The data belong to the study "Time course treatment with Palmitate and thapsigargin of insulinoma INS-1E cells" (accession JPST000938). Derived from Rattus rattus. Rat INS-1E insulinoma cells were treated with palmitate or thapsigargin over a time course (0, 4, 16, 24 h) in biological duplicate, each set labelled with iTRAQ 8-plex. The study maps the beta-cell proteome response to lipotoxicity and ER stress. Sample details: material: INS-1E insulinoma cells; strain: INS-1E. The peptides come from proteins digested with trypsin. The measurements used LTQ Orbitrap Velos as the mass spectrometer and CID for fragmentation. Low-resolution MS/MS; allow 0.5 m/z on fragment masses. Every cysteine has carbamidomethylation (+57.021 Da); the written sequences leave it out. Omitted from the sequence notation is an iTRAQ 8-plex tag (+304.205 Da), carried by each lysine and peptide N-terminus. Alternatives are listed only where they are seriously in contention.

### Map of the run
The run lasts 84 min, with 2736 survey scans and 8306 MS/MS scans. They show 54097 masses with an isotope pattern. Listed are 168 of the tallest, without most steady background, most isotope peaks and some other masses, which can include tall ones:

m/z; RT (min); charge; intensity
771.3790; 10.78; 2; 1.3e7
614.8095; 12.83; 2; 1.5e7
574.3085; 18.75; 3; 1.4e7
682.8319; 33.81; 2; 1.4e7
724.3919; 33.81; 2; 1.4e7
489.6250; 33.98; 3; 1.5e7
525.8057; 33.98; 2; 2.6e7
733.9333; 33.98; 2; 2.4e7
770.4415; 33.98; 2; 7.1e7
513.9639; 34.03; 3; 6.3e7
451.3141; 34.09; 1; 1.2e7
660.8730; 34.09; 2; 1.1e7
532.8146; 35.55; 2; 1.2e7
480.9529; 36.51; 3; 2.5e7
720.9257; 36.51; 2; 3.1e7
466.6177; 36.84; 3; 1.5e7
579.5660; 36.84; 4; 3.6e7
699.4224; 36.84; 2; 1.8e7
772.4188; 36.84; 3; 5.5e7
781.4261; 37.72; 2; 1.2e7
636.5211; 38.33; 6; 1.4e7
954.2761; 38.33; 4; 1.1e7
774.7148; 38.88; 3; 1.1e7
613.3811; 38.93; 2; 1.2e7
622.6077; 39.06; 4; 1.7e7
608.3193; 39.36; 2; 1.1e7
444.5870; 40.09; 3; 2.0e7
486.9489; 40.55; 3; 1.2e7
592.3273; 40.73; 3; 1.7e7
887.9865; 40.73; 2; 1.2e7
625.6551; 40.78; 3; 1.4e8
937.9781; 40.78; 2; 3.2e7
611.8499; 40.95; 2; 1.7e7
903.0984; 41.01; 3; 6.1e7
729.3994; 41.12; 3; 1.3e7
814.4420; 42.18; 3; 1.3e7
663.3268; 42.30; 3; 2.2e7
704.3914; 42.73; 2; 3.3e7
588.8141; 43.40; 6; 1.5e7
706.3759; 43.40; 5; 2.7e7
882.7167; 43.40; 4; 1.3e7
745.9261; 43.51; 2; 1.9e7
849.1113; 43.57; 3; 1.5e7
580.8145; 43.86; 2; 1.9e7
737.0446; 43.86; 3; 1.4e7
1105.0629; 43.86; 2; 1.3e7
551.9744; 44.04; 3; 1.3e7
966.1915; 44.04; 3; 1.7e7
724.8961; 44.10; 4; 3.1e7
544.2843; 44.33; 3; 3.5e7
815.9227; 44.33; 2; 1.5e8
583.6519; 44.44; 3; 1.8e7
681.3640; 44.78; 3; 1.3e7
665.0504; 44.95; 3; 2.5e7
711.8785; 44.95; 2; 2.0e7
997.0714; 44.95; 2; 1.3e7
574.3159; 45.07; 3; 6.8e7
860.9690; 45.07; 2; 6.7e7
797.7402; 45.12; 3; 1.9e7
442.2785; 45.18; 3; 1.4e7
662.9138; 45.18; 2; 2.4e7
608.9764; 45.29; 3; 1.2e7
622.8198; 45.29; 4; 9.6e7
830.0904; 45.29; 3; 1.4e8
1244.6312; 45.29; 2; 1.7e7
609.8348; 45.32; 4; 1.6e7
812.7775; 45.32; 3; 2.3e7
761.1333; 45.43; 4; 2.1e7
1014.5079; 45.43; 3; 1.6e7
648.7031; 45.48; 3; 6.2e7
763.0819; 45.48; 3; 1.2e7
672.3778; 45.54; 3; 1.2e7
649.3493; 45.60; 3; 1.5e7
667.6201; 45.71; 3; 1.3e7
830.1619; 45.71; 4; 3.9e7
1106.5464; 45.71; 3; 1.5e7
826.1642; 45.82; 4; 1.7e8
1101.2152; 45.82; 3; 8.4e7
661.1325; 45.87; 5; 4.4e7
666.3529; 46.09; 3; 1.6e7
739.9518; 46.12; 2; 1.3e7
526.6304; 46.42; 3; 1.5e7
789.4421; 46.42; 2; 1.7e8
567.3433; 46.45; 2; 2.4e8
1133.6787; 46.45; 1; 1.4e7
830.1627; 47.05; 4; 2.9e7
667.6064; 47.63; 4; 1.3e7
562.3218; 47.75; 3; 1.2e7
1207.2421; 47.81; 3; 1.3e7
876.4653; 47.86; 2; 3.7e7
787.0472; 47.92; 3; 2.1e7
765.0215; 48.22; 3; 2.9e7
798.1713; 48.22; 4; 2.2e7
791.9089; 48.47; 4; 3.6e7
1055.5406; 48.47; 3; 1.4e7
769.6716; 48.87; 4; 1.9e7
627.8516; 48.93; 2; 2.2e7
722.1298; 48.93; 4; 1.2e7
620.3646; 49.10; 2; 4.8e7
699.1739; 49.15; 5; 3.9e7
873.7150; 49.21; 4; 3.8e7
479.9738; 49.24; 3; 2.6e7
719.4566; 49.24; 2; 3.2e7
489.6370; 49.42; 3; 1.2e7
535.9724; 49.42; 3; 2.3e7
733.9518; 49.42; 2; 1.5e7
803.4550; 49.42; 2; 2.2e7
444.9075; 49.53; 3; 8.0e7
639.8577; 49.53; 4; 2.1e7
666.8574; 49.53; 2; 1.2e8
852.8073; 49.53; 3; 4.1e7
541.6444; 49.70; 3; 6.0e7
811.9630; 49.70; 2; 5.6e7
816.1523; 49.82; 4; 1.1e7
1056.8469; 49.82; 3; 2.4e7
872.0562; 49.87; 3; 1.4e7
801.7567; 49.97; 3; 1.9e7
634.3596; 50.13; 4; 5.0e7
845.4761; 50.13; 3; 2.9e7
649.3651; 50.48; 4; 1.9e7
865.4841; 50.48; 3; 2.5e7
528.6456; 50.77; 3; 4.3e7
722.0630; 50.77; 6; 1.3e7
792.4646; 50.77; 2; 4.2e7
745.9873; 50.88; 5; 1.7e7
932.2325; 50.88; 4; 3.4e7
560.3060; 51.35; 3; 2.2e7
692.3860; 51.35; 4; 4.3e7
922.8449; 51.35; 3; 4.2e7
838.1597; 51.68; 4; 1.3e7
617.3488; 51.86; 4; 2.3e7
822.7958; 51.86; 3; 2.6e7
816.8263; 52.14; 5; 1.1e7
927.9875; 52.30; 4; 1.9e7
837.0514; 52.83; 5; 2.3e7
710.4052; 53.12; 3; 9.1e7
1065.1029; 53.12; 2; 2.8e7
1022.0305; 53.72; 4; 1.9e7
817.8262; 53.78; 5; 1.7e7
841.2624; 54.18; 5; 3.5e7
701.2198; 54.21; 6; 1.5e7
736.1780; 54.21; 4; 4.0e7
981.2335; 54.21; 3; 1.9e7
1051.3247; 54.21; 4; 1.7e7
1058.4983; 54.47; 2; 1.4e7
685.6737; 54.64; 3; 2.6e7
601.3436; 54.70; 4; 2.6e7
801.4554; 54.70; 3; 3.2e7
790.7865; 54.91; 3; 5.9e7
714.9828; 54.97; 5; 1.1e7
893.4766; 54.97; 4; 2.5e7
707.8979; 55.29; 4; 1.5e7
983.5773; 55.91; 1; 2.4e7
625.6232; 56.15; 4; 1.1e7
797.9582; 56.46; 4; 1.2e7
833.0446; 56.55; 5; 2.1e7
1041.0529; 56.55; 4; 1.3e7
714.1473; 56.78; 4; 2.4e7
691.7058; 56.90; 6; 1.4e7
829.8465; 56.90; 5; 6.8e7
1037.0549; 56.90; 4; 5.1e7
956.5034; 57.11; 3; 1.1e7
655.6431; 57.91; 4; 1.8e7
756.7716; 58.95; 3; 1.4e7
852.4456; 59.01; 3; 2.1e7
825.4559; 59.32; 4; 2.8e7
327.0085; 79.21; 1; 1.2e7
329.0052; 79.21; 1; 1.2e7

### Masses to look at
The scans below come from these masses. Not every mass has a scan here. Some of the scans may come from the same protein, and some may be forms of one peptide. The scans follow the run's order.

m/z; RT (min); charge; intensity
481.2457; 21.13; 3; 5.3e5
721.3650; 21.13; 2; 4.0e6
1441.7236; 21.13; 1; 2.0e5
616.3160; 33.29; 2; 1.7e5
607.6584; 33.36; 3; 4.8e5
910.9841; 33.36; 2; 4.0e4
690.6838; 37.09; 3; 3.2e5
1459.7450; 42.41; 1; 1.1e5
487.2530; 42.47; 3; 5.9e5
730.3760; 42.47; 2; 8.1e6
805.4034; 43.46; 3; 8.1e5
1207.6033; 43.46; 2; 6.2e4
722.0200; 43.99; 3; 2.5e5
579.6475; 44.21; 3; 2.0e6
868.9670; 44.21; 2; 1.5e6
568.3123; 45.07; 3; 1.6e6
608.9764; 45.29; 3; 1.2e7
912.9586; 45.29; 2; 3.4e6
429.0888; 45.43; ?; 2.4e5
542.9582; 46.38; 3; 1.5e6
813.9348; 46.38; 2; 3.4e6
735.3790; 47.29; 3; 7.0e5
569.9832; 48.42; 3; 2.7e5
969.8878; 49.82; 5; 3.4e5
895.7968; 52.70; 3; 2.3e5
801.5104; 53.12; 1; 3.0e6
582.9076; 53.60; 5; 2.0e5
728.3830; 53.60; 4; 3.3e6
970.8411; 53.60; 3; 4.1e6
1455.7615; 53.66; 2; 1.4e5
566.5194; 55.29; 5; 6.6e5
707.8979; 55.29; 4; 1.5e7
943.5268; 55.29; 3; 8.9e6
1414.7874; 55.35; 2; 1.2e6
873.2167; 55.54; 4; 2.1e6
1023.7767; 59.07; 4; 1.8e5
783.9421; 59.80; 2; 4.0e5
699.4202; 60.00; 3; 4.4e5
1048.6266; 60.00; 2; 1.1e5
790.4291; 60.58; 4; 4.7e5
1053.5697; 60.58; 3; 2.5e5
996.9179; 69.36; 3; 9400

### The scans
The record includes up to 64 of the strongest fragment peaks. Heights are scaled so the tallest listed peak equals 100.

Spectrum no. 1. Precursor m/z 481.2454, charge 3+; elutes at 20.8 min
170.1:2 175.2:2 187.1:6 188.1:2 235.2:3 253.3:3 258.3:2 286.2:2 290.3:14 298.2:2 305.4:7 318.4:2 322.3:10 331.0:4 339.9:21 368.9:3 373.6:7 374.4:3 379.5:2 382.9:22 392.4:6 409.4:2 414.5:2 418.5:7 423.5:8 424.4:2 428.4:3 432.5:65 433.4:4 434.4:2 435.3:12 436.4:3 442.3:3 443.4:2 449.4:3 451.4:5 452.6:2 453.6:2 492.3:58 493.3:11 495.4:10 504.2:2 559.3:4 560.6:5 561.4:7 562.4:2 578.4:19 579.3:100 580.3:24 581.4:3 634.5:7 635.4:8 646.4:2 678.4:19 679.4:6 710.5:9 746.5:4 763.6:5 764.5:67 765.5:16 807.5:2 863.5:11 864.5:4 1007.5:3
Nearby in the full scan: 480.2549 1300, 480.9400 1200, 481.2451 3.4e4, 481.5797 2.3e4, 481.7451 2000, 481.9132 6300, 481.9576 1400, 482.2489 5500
Candidate peptides: {"SGEGEVSGLM[+15.9949]R": "high, 99%"}
Interpreted peaks:
579.3 y5
764.5 b5
432.5 b6(2+)
492.3 y4
580.3 y5+i
382.9 b5(2+)
339.9 y6(2+)
678.4 y6
578.4 b3
765.5 b5+i
290.3 y5(2+)
435.3 y3
863.5 b6
493.3 y4+i
495.4 b8-18(2+)
322.3 y2
635.4 b4
634.5 b10(2+)
392.4 b1
679.4 y6+i
746.5 b5-18
449.4 b2
1007.5 b8
436.4 y3+i
807.5 y7

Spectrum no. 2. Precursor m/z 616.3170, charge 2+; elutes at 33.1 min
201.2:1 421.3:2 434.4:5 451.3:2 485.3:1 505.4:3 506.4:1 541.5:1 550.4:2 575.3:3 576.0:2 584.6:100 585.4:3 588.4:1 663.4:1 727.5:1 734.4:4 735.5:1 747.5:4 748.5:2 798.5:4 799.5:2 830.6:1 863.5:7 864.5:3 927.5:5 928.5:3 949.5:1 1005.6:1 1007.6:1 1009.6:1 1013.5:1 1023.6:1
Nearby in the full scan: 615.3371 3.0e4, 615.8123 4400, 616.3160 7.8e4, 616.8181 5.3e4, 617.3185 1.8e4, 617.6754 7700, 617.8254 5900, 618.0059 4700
Candidate peptides: {"EALEM[+15.9949]YR": "fairly high, 90%"}
Interpreted peaks:
434.4 b1
747.5 b4
798.5 y6
505.4 b2
799.5 y6+i
748.5 b4+i
485.3 y3
506.4 b2+i

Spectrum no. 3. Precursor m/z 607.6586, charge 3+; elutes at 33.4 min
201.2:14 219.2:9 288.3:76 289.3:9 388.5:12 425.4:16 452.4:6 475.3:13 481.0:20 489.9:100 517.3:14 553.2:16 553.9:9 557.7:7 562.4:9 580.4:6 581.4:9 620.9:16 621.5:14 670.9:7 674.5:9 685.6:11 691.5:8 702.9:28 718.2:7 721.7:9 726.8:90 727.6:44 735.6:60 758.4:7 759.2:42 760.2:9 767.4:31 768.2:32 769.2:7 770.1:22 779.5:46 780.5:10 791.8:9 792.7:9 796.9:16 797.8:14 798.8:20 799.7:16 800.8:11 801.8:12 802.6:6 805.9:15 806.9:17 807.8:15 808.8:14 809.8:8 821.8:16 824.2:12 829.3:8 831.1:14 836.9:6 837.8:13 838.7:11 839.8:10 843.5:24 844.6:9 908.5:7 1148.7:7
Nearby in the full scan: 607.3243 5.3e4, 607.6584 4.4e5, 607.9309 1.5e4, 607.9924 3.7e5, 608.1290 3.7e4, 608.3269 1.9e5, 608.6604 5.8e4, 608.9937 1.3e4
Candidate peptides: {"M[+15.9949]EFDEKELR": "high, 99%"}
Interpreted peaks:
489.9 y5(2+)
288.3 y2
767.4 b7(2+)
702.9 b6(2+)
843.5 b4
553.2 a2
425.4 y4(2+)
620.9 y7(2+)
824.2 b8(2+)
685.6 y8(2+)
844.6 b4+i
581.4 b2
758.4 b7-18(2+)
452.4 b1

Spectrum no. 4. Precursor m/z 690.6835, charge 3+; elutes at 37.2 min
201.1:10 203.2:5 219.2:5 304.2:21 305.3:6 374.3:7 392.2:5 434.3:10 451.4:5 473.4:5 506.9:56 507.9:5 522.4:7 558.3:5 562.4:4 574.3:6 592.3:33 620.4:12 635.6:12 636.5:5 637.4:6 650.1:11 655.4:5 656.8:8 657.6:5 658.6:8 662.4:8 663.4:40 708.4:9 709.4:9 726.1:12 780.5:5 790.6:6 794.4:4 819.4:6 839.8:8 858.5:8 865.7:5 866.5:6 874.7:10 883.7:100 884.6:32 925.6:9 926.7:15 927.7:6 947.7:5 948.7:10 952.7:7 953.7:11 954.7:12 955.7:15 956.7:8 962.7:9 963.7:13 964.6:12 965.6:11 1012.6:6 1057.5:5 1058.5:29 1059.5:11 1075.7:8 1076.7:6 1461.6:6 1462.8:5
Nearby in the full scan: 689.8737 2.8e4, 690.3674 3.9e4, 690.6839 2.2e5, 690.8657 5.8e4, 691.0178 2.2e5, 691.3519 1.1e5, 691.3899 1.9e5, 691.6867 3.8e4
Candidate peptides: {"SVECYDFKEER": "high, 99%"}
Interpreted peaks:
883.7 b9(2+)
506.9 y5(2+)
592.3 a3
1058.5 b6
304.2 y2
726.1 y8(2+)
620.4 b3
1059.5 b6+i
948.7 b10(2+)
925.6 b5-18
839.8 y10(2+)
819.4 b8(2+)
790.6 y9(2+)
1012.6 y5
392.2 b1
780.5 b4
473.4 b2-18
865.7 y4

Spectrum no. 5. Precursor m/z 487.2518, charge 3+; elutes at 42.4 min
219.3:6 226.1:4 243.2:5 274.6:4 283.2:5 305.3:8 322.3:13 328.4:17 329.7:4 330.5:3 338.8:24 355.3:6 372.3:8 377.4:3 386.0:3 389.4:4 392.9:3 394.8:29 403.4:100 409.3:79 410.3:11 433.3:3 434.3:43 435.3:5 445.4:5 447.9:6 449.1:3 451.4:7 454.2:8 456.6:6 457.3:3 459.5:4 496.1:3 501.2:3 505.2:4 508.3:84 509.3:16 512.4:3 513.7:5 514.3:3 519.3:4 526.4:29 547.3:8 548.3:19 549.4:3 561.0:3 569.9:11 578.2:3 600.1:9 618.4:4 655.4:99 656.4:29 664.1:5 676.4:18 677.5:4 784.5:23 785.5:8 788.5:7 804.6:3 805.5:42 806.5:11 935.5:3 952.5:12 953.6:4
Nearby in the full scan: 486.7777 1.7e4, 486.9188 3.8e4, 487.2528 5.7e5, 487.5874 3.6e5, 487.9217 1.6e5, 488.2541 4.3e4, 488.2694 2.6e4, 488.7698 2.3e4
Candidate peptides: {"ENQEFVSFR": "high, 99%"}
Interpreted peaks:
403.4 b4(2+)
655.4 y5
508.3 y4
409.3 y3
434.3 b1
805.5 b4
526.4 b6(2+)
656.4 y5+i
338.8 b3(2+)
784.5 y6
548.3 b2
676.4 b3
328.4 y5(2+)
509.3 y4+i
322.3 y2
952.5 b5
410.3 y3+i
569.9 b7(2+)
806.5 b4+i
785.5 y6+i
788.5 b4-17
435.3 b1+i
677.5 b3+i
953.6 b5+i
549.4 b2+i
935.5 b5-17
392.9 y6(2+)

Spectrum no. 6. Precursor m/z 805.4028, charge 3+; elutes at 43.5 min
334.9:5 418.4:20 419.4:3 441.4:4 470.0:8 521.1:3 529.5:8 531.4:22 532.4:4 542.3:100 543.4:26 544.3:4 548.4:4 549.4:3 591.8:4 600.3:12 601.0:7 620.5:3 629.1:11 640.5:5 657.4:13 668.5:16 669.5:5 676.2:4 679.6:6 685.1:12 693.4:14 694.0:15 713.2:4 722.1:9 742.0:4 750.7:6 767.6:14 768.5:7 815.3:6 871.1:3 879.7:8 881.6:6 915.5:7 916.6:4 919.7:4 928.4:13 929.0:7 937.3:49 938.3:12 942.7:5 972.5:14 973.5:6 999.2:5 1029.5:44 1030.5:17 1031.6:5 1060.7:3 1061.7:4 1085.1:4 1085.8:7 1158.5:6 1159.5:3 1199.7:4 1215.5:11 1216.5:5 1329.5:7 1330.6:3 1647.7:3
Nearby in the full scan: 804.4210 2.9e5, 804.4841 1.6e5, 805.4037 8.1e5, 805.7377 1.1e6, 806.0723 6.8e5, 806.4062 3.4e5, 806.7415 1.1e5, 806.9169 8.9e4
Candidate peptides: {"ILHVNGFNGEGGEEDPQAAR": "high, 99%"}
Interpreted peaks:
542.3 y5
937.3 b15(2+)
1029.5 y10
531.4 b2
418.4 b1
1030.5 y10+i
668.5 b3
693.4 b10(2+)
767.6 b4 or y15(2+)
972.5 y9
657.4 y6
928.4 b15-18(2+) or b15-17(2+)
1215.5 y12
629.1 b9(2+)
722.1 b11(2+)
470.0 b6(2+)
879.7 b14(2+)
915.5 y8
1329.5 y13
1085.8 b7
881.6 b5
973.5 y9+i
1158.5 y11
334.9 b3(2+)
1216.5 y12+i
640.5 a3
669.5 b3+i
942.7 y18(2+)
999.2 y19(2+)
532.4 b2+i
1085.1 b18(2+)
441.4 b5(2+)
1199.7 b8
916.6 y8+i
1330.6 y13+i
1647.7 y16
419.4 b1+i
1159.5 y11+i

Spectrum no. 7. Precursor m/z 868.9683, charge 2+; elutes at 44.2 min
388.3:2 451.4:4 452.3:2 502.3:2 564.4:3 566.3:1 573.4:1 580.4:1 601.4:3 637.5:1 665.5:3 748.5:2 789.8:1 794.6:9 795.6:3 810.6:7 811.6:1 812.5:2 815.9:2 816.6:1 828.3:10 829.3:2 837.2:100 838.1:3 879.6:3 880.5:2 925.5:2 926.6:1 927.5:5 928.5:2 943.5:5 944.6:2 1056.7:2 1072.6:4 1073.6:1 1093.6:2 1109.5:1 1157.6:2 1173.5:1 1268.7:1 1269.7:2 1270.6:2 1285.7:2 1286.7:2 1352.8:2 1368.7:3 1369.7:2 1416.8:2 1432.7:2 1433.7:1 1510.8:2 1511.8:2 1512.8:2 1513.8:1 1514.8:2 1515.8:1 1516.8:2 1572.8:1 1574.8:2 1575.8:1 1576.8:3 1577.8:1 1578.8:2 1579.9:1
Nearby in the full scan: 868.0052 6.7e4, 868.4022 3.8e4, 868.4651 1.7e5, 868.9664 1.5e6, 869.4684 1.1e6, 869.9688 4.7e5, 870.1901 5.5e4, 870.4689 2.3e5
Candidate peptides: {"M[+31.9898]NVFDTELK": "fairly high, 85%"}
Interpreted peaks:
828.3 b4
794.6 y4
810.6 b4-18
943.5 b5
451.4 y1
795.6 y4+i
1056.7 y6
925.5 b5-18
944.6 b5+i
829.3 b4+i
452.3 y1+i
811.6 b4-18+i
926.6 b5-18+i

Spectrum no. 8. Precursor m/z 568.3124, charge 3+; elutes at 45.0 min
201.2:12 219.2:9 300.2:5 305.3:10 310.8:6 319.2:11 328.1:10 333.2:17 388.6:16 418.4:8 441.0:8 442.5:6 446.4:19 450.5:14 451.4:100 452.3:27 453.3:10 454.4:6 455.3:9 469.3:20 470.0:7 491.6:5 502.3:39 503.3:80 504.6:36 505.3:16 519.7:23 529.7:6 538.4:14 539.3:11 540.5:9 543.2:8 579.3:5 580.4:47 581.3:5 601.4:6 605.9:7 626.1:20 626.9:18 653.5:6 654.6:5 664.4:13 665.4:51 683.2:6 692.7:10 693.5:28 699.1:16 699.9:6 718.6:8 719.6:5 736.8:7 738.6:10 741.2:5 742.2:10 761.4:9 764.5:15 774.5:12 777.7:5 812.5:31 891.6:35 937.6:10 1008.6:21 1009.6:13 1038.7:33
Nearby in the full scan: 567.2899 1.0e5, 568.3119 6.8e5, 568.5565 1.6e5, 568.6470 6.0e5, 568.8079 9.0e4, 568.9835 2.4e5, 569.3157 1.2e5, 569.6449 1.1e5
Candidate peptides: {"M[+15.9949]NVFD[-18.0106]TELK": "low, 45%", "M[+15.9949]NVFDT[-18.0106]ELK": "low, 40%"}
Interpreted peaks (top candidate):
451.4 y1
665.4 b3
891.6 y5
1038.7 y6
812.5 b4
693.5 y3
446.4 y5(2+) or b5-18(2+)
538.4 a2
455.3 b5(2+)

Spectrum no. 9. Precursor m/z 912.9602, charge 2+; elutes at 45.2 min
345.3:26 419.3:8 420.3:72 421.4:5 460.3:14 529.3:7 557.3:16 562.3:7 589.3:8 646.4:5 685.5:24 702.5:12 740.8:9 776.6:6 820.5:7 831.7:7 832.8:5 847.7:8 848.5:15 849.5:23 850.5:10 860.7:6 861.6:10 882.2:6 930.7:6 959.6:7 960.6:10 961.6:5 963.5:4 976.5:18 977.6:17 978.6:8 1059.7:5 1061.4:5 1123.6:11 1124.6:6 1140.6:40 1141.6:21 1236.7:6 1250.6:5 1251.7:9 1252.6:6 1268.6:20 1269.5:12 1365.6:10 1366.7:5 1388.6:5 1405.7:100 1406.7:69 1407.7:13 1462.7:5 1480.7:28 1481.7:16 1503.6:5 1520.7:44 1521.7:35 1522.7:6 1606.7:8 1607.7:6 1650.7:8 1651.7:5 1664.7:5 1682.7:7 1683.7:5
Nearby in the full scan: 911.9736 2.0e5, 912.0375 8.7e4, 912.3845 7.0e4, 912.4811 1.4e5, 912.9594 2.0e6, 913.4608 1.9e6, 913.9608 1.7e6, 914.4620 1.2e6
Candidate peptides: {"DHQYQFLEDAVR": "high, 99%"}
Interpreted peaks:
1405.7 y11
420.3 b1
1406.7 y11+i
1140.6 y9
1480.7 b9
345.3 y3
685.5 b3
849.5 y7
1141.6 y9+i
1268.6 y10
976.5 b5
977.6 y8
1481.7 b9+i
557.3 b2
848.5 b4
460.3 y4
1269.5 y10+i
702.5 y6
1123.6 b6
960.6 y8-17
850.5 y7+i
1365.6 b8
740.8 b9(2+)
1251.7 y10-17
589.3 y5
978.6 y8+i
1650.7 b11
529.3 a2
820.5 a4
1124.6 b6+i
1252.6 y10-17+i
1236.7 b7
1388.6 y11-17
1462.7 b9-18
421.4 b1+i
1366.7 b8+i
1651.7 b11+i
1250.6 y10-18
961.6 y8-17+i

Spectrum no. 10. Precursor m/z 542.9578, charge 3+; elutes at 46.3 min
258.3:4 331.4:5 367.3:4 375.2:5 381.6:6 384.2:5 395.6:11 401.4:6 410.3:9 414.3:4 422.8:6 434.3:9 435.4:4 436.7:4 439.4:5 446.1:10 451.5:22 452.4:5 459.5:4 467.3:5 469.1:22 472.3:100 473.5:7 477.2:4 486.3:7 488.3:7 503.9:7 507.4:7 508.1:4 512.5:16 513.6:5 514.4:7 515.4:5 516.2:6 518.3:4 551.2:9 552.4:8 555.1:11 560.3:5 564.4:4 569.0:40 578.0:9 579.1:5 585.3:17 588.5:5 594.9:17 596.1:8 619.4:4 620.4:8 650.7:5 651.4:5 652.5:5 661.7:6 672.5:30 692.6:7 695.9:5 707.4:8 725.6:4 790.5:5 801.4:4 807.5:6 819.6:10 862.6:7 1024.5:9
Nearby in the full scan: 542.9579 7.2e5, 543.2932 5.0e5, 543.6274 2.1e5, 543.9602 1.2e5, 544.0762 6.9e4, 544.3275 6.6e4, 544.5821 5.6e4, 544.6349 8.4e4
Candidate peptides: {"EEGSTFSLPTVR": "high, 99%"}
Interpreted peaks:
472.3 y4
672.5 y6
585.3 y5
819.6 y7
434.3 b1
410.3 y7(2+)
1024.5 b7-18
707.4 b4
620.4 b3
375.2 y3
790.5 b5-18

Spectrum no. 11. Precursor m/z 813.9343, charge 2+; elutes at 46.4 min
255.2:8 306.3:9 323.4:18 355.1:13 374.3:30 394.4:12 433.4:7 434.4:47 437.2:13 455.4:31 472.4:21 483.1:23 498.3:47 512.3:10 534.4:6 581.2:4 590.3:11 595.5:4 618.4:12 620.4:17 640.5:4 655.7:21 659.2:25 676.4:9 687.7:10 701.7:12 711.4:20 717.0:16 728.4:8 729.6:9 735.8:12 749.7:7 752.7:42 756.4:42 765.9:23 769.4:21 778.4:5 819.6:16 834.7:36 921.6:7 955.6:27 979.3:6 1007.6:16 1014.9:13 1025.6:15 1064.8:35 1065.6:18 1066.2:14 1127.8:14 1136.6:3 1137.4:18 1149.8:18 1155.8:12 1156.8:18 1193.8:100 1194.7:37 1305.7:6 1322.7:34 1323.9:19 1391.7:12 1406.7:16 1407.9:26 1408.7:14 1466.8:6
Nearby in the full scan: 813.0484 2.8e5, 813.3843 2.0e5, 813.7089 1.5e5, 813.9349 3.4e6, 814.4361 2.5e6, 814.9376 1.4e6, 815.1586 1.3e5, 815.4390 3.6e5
The same neutral mass as scan 10, in a different charge state and at about the same time. Recurring here: scan 10's b1, b3, y4 and y7.
Candidate peptides: {"EEGSTFSLPTVR": "high, 98%"}
Interpreted peaks:
1193.8 y11
434.4 b1
1194.7 y11+i
1064.8 y10
455.4 y4-17
955.6 b6
472.4 y4
620.4 b3
1007.6 y9
819.6 y7
1155.8 b8

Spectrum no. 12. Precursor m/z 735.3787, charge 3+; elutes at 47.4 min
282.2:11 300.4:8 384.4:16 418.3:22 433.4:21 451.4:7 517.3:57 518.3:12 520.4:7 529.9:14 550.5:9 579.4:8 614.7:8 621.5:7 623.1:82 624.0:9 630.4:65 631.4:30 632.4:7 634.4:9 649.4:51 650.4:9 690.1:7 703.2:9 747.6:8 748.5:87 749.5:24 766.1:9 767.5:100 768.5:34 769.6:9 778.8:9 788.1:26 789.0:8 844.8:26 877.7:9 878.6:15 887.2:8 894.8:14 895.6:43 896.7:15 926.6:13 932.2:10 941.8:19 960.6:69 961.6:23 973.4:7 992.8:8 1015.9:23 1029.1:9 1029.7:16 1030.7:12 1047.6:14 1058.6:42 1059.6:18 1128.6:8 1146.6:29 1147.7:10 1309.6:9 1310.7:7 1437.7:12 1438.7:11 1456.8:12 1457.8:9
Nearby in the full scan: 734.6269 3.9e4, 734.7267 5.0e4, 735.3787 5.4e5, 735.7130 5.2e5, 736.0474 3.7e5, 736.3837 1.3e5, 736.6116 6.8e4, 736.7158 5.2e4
Candidate peptides: {"QSEVPDSVYQHLVQDR": "high, 99%"}
Interpreted peaks:
767.5 y6
748.5 b4
623.1 y10(2+)
960.6 b6
630.4 y5
517.3 y4
649.4 b3
895.6 y7
1058.6 y8
768.5 y6+i
1146.6 b8
844.8 b12(2+)
788.1 b11(2+)
1015.9 b15(2+)
961.6 b6+i
418.3 y3
433.4 b1
1059.6 y8+i
384.4 y6(2+)
896.7 y7+i
529.9 y8(2+)
1047.6 b7
518.3 y4+i
1437.7 b10
1456.8 y12
1438.7 b10+i
1147.7 b8+i
778.8 y13(2+)
650.4 b3+i
1457.8 y12+i
1309.6 b9
1128.6 b8-18
579.4 y9(2+)
520.4 b2
621.5 a3
1310.7 b9+i

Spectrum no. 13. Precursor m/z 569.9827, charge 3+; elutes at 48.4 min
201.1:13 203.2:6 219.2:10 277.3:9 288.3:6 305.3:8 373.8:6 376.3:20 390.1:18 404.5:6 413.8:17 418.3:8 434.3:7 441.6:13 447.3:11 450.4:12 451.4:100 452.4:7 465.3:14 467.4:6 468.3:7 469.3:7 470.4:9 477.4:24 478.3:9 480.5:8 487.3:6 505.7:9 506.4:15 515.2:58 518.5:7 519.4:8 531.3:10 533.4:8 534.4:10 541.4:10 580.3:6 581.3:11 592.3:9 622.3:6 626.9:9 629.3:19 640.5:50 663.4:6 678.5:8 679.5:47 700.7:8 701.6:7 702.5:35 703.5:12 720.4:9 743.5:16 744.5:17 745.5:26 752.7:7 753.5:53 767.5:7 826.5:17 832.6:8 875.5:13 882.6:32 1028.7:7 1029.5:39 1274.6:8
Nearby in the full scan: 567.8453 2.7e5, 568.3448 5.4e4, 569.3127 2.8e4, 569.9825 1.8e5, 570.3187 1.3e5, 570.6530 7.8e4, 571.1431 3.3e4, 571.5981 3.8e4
Candidate peptides: {"ATYLEM[+15.9949]LDK": "high, 99%"}
Interpreted peaks:
451.4 y1
515.2 b6(2+)
753.5 b4
640.5 b3
679.5 y3
1029.5 b6
882.6 b5
477.4 b2
376.3 b1
629.3 b8(2+)
413.8 y4(2+)
826.5 y4
506.4 b6-18(2+)
469.3 y5-18(2+)
452.4 y1+i
434.3 y1-17

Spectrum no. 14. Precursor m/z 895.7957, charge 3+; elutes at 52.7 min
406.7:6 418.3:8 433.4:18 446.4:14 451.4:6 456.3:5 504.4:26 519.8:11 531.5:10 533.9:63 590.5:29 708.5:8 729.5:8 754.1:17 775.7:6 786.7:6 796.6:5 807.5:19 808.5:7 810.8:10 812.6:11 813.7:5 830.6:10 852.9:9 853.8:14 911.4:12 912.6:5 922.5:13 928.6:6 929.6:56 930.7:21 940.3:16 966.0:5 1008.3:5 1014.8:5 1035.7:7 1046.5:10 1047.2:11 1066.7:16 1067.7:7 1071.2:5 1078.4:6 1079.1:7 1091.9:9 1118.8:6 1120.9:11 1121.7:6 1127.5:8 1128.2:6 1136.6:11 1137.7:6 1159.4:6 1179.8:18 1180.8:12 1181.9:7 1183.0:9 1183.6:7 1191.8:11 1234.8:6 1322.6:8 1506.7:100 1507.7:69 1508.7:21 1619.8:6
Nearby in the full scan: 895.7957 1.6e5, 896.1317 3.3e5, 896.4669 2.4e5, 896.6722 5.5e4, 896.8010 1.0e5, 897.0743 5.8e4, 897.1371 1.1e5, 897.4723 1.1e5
Candidate peptides: {"QAPQTVHLPSGETLDVFDAAER": "high, 99%"}
Interpreted peaks:
1506.7 y14
1507.7 y14+i
533.9 b7(2+)
929.6 b6
590.5 b8(2+)
504.4 b2
930.7 b6+i
807.5 y7
433.4 b1
1179.8 b8
754.1 y14(2+)
1066.7 b7
940.3 b15(2+)
446.4 y4
922.5 y8
1180.8 b8+i
1191.8 b20(2+)
1120.9 b18(2+)
1136.6 y10
812.6 b5-18
810.8 y15(2+)
830.6 b5
1183.0 b20-18(2+)
1091.9 y20(2+)
708.5 y6
1322.6 y12
729.5 b4
808.5 y7+i
1035.7 y9
1067.7 b7+i
1619.8 y15
775.7 b12(2+)
928.6 y17(2+)
1137.7 y10+i
813.7 b5-18+i

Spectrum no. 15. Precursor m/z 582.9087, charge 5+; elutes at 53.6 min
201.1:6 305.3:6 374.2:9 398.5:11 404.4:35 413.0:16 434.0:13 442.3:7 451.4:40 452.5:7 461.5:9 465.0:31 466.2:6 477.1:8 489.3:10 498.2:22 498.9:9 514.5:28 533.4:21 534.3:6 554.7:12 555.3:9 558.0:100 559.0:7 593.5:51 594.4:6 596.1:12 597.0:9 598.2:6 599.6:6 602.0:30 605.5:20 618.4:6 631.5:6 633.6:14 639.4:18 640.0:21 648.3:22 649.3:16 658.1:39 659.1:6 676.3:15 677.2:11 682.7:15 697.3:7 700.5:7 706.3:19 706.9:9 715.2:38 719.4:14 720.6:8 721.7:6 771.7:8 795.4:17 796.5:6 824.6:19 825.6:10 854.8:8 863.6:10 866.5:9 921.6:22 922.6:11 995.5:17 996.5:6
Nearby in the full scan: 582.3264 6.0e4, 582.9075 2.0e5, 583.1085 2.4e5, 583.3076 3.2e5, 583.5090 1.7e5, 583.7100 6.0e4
Candidate peptides: {"VEDM[+15.9949]AELTCLNEASVLHNLK": "high, 99%"}
Interpreted peaks:
558.0 y7(2+)
593.5 y8(2+)
451.4 y1
658.1 y9(2+)
715.2 y10(2+)
404.4 b1
465.0 y5(2+)
602.0 y13(3+)
514.5 y6(2+)
648.3 b3
533.4 b2
795.4 b4
995.5 b6
682.7 y15(3+)
863.6 b12(2+)
866.5 b5
771.7 y11(2+)
452.5 y1+i
996.5 b6+i
534.3 b2+i
796.5 b4+i

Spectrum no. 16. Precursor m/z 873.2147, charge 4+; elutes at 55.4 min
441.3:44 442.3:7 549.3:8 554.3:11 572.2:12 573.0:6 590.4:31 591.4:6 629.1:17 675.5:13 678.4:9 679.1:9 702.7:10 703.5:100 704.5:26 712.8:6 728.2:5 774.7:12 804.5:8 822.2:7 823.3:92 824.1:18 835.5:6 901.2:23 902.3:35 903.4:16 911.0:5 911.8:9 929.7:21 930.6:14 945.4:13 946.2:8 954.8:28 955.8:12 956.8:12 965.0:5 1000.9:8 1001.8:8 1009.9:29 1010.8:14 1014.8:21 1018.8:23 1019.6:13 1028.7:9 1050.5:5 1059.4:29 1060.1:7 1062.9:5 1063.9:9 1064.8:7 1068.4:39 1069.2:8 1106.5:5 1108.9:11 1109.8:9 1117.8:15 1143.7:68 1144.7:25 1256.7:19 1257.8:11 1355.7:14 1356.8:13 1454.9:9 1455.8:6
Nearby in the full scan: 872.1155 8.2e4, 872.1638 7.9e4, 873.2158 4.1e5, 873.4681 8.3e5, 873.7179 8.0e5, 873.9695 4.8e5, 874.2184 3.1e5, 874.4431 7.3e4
Candidate peptides: {"GLDIPEVDLVVQSCP[+15.9949]PKDVESYIHR": "low, 55%", "GLDIPEVDLVVQSCPP[+15.9949]KDVESYIHR": "very low, 15%"}
Interpreted peaks (top candidate):
703.5 b4
1143.7 b8
1068.4 y15(2+)
902.3 y12-18(2+)
590.4 b3
954.8 y13(2+)
704.5 b4+i
1144.7 b8+i
1018.8 y14(2+) or y8
929.7 b6
1256.7 b9
1117.8 y16(2+)
1355.7 b10
930.6 b6+i
1356.8 b10+i
675.5 y5
774.7 y10(2+)
1108.9 y16-18(2+)
1257.8 b9+i
1028.7 b7
1454.9 b11
804.5 y6
591.4 b3+i
835.5 b13(2+)
1455.8 b11+i
911.0 y12(2+)
728.2 b11(2+)

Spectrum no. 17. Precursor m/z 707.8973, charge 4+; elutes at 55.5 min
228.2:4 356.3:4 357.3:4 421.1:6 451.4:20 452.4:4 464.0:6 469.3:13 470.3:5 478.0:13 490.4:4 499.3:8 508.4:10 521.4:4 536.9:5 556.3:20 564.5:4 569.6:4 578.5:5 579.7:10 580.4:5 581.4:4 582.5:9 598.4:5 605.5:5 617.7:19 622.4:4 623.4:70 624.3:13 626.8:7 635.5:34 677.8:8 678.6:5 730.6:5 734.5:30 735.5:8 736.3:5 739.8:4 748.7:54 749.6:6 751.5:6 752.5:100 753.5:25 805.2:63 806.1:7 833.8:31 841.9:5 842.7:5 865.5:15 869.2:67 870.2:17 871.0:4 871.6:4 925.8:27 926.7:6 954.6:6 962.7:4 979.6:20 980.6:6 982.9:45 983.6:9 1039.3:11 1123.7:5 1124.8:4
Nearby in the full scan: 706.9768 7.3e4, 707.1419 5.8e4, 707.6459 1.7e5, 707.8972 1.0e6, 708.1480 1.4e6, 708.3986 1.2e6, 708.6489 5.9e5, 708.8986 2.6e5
Candidate peptides: {"GHLDNISNNLLIGAINIEN[+0.9840]GK": "fairly high, 95%"}
Interpreted peaks:
752.5 y4
623.4 y3
869.2 b14(2+)
805.2 b12(2+)
748.7 b11(2+)
982.9 b16(2+)
635.5 b9(2+)
833.8 b13(2+)
734.5 y4-18
925.8 b15(2+)
753.5 y4+i
451.4 y1
979.6 y6
865.5 y5
478.0 b6(2+)
624.3 y3+i
1039.3 b17(2+)
508.4 y2
582.5 y8(2+)
499.3 b2
980.6 y6+i
954.6 b6
605.5 y3-18
578.5 b8(2+)
521.4 b7(2+)
452.4 y1+i

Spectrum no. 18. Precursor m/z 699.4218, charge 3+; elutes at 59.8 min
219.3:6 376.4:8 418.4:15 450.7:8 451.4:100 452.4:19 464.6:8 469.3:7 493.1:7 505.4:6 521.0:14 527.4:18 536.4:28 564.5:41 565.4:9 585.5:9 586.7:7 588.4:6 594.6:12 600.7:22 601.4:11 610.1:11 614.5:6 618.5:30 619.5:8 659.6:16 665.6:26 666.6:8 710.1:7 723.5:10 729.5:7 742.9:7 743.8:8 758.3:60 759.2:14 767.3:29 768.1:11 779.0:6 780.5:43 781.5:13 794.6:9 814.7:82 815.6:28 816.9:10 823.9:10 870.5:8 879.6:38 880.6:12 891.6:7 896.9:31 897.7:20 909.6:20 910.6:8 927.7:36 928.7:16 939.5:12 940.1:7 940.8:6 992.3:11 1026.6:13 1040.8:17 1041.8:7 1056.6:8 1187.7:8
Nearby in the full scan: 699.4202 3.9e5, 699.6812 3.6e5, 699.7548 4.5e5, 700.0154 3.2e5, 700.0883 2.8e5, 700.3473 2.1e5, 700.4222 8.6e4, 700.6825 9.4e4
Candidate peptides: {"ISLPVILM[+15.9949]DETLK": "high, 99%"}
Interpreted peaks:
451.4 y1
814.7 b5 or b12-18(2+)
758.3 b11-18(2+)
564.5 y2
927.7 b6
618.5 b3
767.3 b11(2+)
665.6 y3
909.6 y5
452.4 y1+i
1040.8 b7
928.7 b6+i
418.4 b1
521.0 b7(2+)
594.6 b8(2+)
823.9 b12(2+)
565.4 y2+i
794.6 y4
585.5 y7(2+) or b8-18(2+)
666.6 y3+i
464.6 b6(2+)
619.5 b3+i
910.6 y5+i
1056.6 y6
1187.7 b8
891.6 y5-18
1041.8 b7+i
505.4 b2

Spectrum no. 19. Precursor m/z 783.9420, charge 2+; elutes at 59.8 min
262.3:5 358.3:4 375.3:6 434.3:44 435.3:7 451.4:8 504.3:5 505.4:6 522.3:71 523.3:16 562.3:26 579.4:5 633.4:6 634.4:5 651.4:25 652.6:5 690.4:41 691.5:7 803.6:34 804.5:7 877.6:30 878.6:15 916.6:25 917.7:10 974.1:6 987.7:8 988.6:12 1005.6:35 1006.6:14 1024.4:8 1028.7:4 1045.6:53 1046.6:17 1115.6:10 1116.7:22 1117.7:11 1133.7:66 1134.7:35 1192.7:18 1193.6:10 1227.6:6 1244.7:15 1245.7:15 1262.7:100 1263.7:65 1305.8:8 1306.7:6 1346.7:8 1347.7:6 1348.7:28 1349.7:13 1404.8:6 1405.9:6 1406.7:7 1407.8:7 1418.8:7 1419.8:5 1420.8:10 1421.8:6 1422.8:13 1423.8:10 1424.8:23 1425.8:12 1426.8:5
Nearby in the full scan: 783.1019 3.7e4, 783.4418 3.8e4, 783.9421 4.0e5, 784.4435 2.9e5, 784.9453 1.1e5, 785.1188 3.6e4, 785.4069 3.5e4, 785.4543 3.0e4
Candidate peptides: {"EQQLLEFLSR": "high, 99%"}
Interpreted peaks:
522.3 y4
1133.7 y9
1045.6 b6
434.3 b1
690.4 b3
1134.7 y9+i
1005.6 y8
803.6 b4
877.6 y7
562.3 b2
651.4 y5
916.6 b5
1116.7 y9-17
1192.7 b7
1046.6 b6+i
523.3 y4+i
878.6 y7+i
1006.6 y8+i
988.6 y8-17
1117.7 y9-17+i
1115.6 y9-18
1193.6 b7+i
917.7 b5+i
987.7 y8-18
1305.8 b8
804.5 b4+i
435.3 b1+i
691.5 b3+i
375.3 y3
505.4 y4-17
1306.7 b8+i
633.4 y5-18
652.6 y5+i
504.3 y4-18
262.3 y2
1028.7 b6-17
358.3 y3-17

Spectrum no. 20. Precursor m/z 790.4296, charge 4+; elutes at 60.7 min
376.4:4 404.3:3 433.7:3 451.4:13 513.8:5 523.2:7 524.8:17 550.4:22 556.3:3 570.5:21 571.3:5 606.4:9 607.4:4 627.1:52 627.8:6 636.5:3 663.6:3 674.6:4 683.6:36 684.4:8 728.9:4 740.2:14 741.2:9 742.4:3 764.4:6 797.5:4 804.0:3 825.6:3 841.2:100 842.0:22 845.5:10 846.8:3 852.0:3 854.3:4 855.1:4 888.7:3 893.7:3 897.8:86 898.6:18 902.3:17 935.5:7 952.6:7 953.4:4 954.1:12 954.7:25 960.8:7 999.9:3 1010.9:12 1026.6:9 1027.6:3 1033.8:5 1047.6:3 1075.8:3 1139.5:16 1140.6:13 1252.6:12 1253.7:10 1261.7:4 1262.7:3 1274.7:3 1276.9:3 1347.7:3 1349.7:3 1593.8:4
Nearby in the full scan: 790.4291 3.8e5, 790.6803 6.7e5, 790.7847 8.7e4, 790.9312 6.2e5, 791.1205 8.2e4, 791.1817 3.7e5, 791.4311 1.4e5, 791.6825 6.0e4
Candidate peptides: {"ATEYPCLLILDPQNEFETLRK": "high, 99%"}
Interpreted peaks:
841.2 y11(2+)
897.8 y12(2+)
627.1 b8(2+)
683.6 b9(2+)
570.5 b7(2+)
1139.5 b7
740.2 b10(2+)
1140.6 b7+i
451.4 y1
954.1 y13(2+)
1010.9 y14(2+)
1252.6 b8
1253.7 b8+i
1026.6 b6
606.4 b3
376.4 b1
1593.8 b11
1276.9 b19(2+)
1027.6 b6+i

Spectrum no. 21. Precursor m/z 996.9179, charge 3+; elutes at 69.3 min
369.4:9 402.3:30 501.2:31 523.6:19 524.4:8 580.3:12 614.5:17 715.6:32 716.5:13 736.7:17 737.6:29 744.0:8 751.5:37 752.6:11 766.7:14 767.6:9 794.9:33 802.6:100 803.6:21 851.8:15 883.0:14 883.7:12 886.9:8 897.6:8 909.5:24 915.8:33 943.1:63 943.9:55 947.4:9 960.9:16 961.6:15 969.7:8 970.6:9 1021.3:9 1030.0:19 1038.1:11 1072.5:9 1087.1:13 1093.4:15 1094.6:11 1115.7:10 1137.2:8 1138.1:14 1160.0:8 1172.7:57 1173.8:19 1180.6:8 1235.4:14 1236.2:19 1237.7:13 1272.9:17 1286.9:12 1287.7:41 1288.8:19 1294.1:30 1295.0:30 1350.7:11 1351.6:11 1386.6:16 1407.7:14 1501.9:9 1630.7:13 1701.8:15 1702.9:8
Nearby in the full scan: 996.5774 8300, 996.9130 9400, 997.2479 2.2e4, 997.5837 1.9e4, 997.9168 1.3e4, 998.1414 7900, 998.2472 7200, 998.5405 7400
Candidate peptides: unknown

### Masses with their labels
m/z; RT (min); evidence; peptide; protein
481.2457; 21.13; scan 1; SGEGEVSGLM[+15.9949]R; Trim28
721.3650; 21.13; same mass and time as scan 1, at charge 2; SGEGEVSGLM[+15.9949]R; Trim28
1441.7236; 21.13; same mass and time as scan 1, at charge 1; SGEGEVSGLM[+15.9949]R; Trim28
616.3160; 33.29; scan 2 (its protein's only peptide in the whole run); EALEM[+15.9949]YR; Dgkz (rests on one peptide)
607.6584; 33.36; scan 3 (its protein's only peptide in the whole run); M[+15.9949]EFDEKELR; Dnm1 (rests on one peptide)
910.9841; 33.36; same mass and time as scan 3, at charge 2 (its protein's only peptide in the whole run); M[+15.9949]EFDEKELR; Dnm1 (rests on one peptide)
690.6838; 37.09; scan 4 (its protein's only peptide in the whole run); SVECYDFKEER; Klhl2 (rests on one peptide)
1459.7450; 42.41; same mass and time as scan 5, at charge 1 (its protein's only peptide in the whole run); ENQEFVSFR; Nipsnap2 (rests on one peptide)
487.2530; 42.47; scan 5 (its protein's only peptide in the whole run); ENQEFVSFR; Nipsnap2 (rests on one peptide)
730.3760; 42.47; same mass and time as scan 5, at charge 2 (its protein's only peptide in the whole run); ENQEFVSFR; Nipsnap2 (rests on one peptide)
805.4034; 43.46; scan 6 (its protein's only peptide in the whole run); ILHVNGFNGEGGEEDPQAAR; Gnas (rests on one peptide)
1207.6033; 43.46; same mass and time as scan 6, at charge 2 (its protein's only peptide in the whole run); ILHVNGFNGEGGEEDPQAAR; Gnas (rests on one peptide)
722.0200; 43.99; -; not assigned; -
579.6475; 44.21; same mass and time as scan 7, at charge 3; M[+31.9898]NVFDTELK; Atp2a2
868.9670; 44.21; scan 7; M[+31.9898]NVFDTELK; Atp2a2
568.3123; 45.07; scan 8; M[+15.9949]NVFD[-18.0106]TELK (site uncertain); Atp2a2
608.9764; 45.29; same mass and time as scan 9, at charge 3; DHQYQFLEDAVR; Trim28
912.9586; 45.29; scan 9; DHQYQFLEDAVR; Trim28
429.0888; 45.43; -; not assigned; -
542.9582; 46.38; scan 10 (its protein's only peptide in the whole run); EEGSTFSLPTVR; Elac2 (rests on one peptide)
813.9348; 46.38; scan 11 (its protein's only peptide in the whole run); EEGSTFSLPTVR; Elac2 (rests on one peptide)
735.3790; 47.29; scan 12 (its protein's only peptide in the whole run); QSEVPDSVYQHLVQDR; Rere (rests on one peptide)
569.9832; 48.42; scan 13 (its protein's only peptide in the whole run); ATYLEM[+15.9949]LDK; Mon2 (rests on one peptide)
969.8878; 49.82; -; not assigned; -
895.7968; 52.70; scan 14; QAPQTVHLPSGETLDVFDAAER; Aco1
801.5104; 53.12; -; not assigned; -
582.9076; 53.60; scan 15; VEDM[+15.9949]AELTCLNEASVLHNLK; Myh9 (or a close relative)
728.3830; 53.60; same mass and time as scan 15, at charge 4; VEDM[+15.9949]AELTCLNEASVLHNLK; Myh9 (or a close relative)
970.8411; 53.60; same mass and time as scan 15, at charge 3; VEDM[+15.9949]AELTCLNEASVLHNLK; Myh9 (or a close relative)
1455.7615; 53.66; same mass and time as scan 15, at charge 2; VEDM[+15.9949]AELTCLNEASVLHNLK; Myh9 (or a close relative)
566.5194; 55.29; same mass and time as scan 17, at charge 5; GHLDNISNNLLIGAINIEN[+0.9840]GK; Aco2
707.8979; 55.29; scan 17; GHLDNISNNLLIGAINIEN[+0.9840]GK; Aco2
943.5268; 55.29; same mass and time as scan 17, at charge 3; GHLDNISNNLLIGAINIEN[+0.9840]GK; Aco2
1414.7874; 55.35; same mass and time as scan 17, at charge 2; GHLDNISNNLLIGAINIEN[+0.9840]GK; Aco2
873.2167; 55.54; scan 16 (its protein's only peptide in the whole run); GLDIPEVDLVVQSCP[+15.9949]PKDVESYIHR (uncertain); Ddx21, if the peptide is right (rests on one peptide)
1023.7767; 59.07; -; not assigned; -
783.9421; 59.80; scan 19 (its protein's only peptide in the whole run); EQQLLEFLSR; Ttc5 (rests on one peptide)
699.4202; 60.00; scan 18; ISLPVILM[+15.9949]DETLK; Atp2a2
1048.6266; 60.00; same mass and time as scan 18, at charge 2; ISLPVILM[+15.9949]DETLK; Atp2a2
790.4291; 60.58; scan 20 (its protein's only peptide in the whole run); ATEYPCLLILDPQNEFETLRK; Tbc1d13 (rests on one peptide)
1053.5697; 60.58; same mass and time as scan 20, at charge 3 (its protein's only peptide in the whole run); ATEYPCLLILDPQNEFETLRK; Tbc1d13 (rests on one peptide)
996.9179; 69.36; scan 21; not assigned; -

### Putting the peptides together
- Scans 1 and 9: 2 peptides of Transcription intermediary factor 1-beta (Trim28, O08629, Rattus norvegicus). These scans cover residues 241-252 and 474-484 of its 835 residues.
- Scans 7, 8 and 18: 2 peptides of Sarcoplasmic/endoplasmic reticulum calcium ATPase 2 (Atp2a2, P11507, Rattus norvegicus). These scans cover residues 452-460 and 972-984 of its 1043 residues.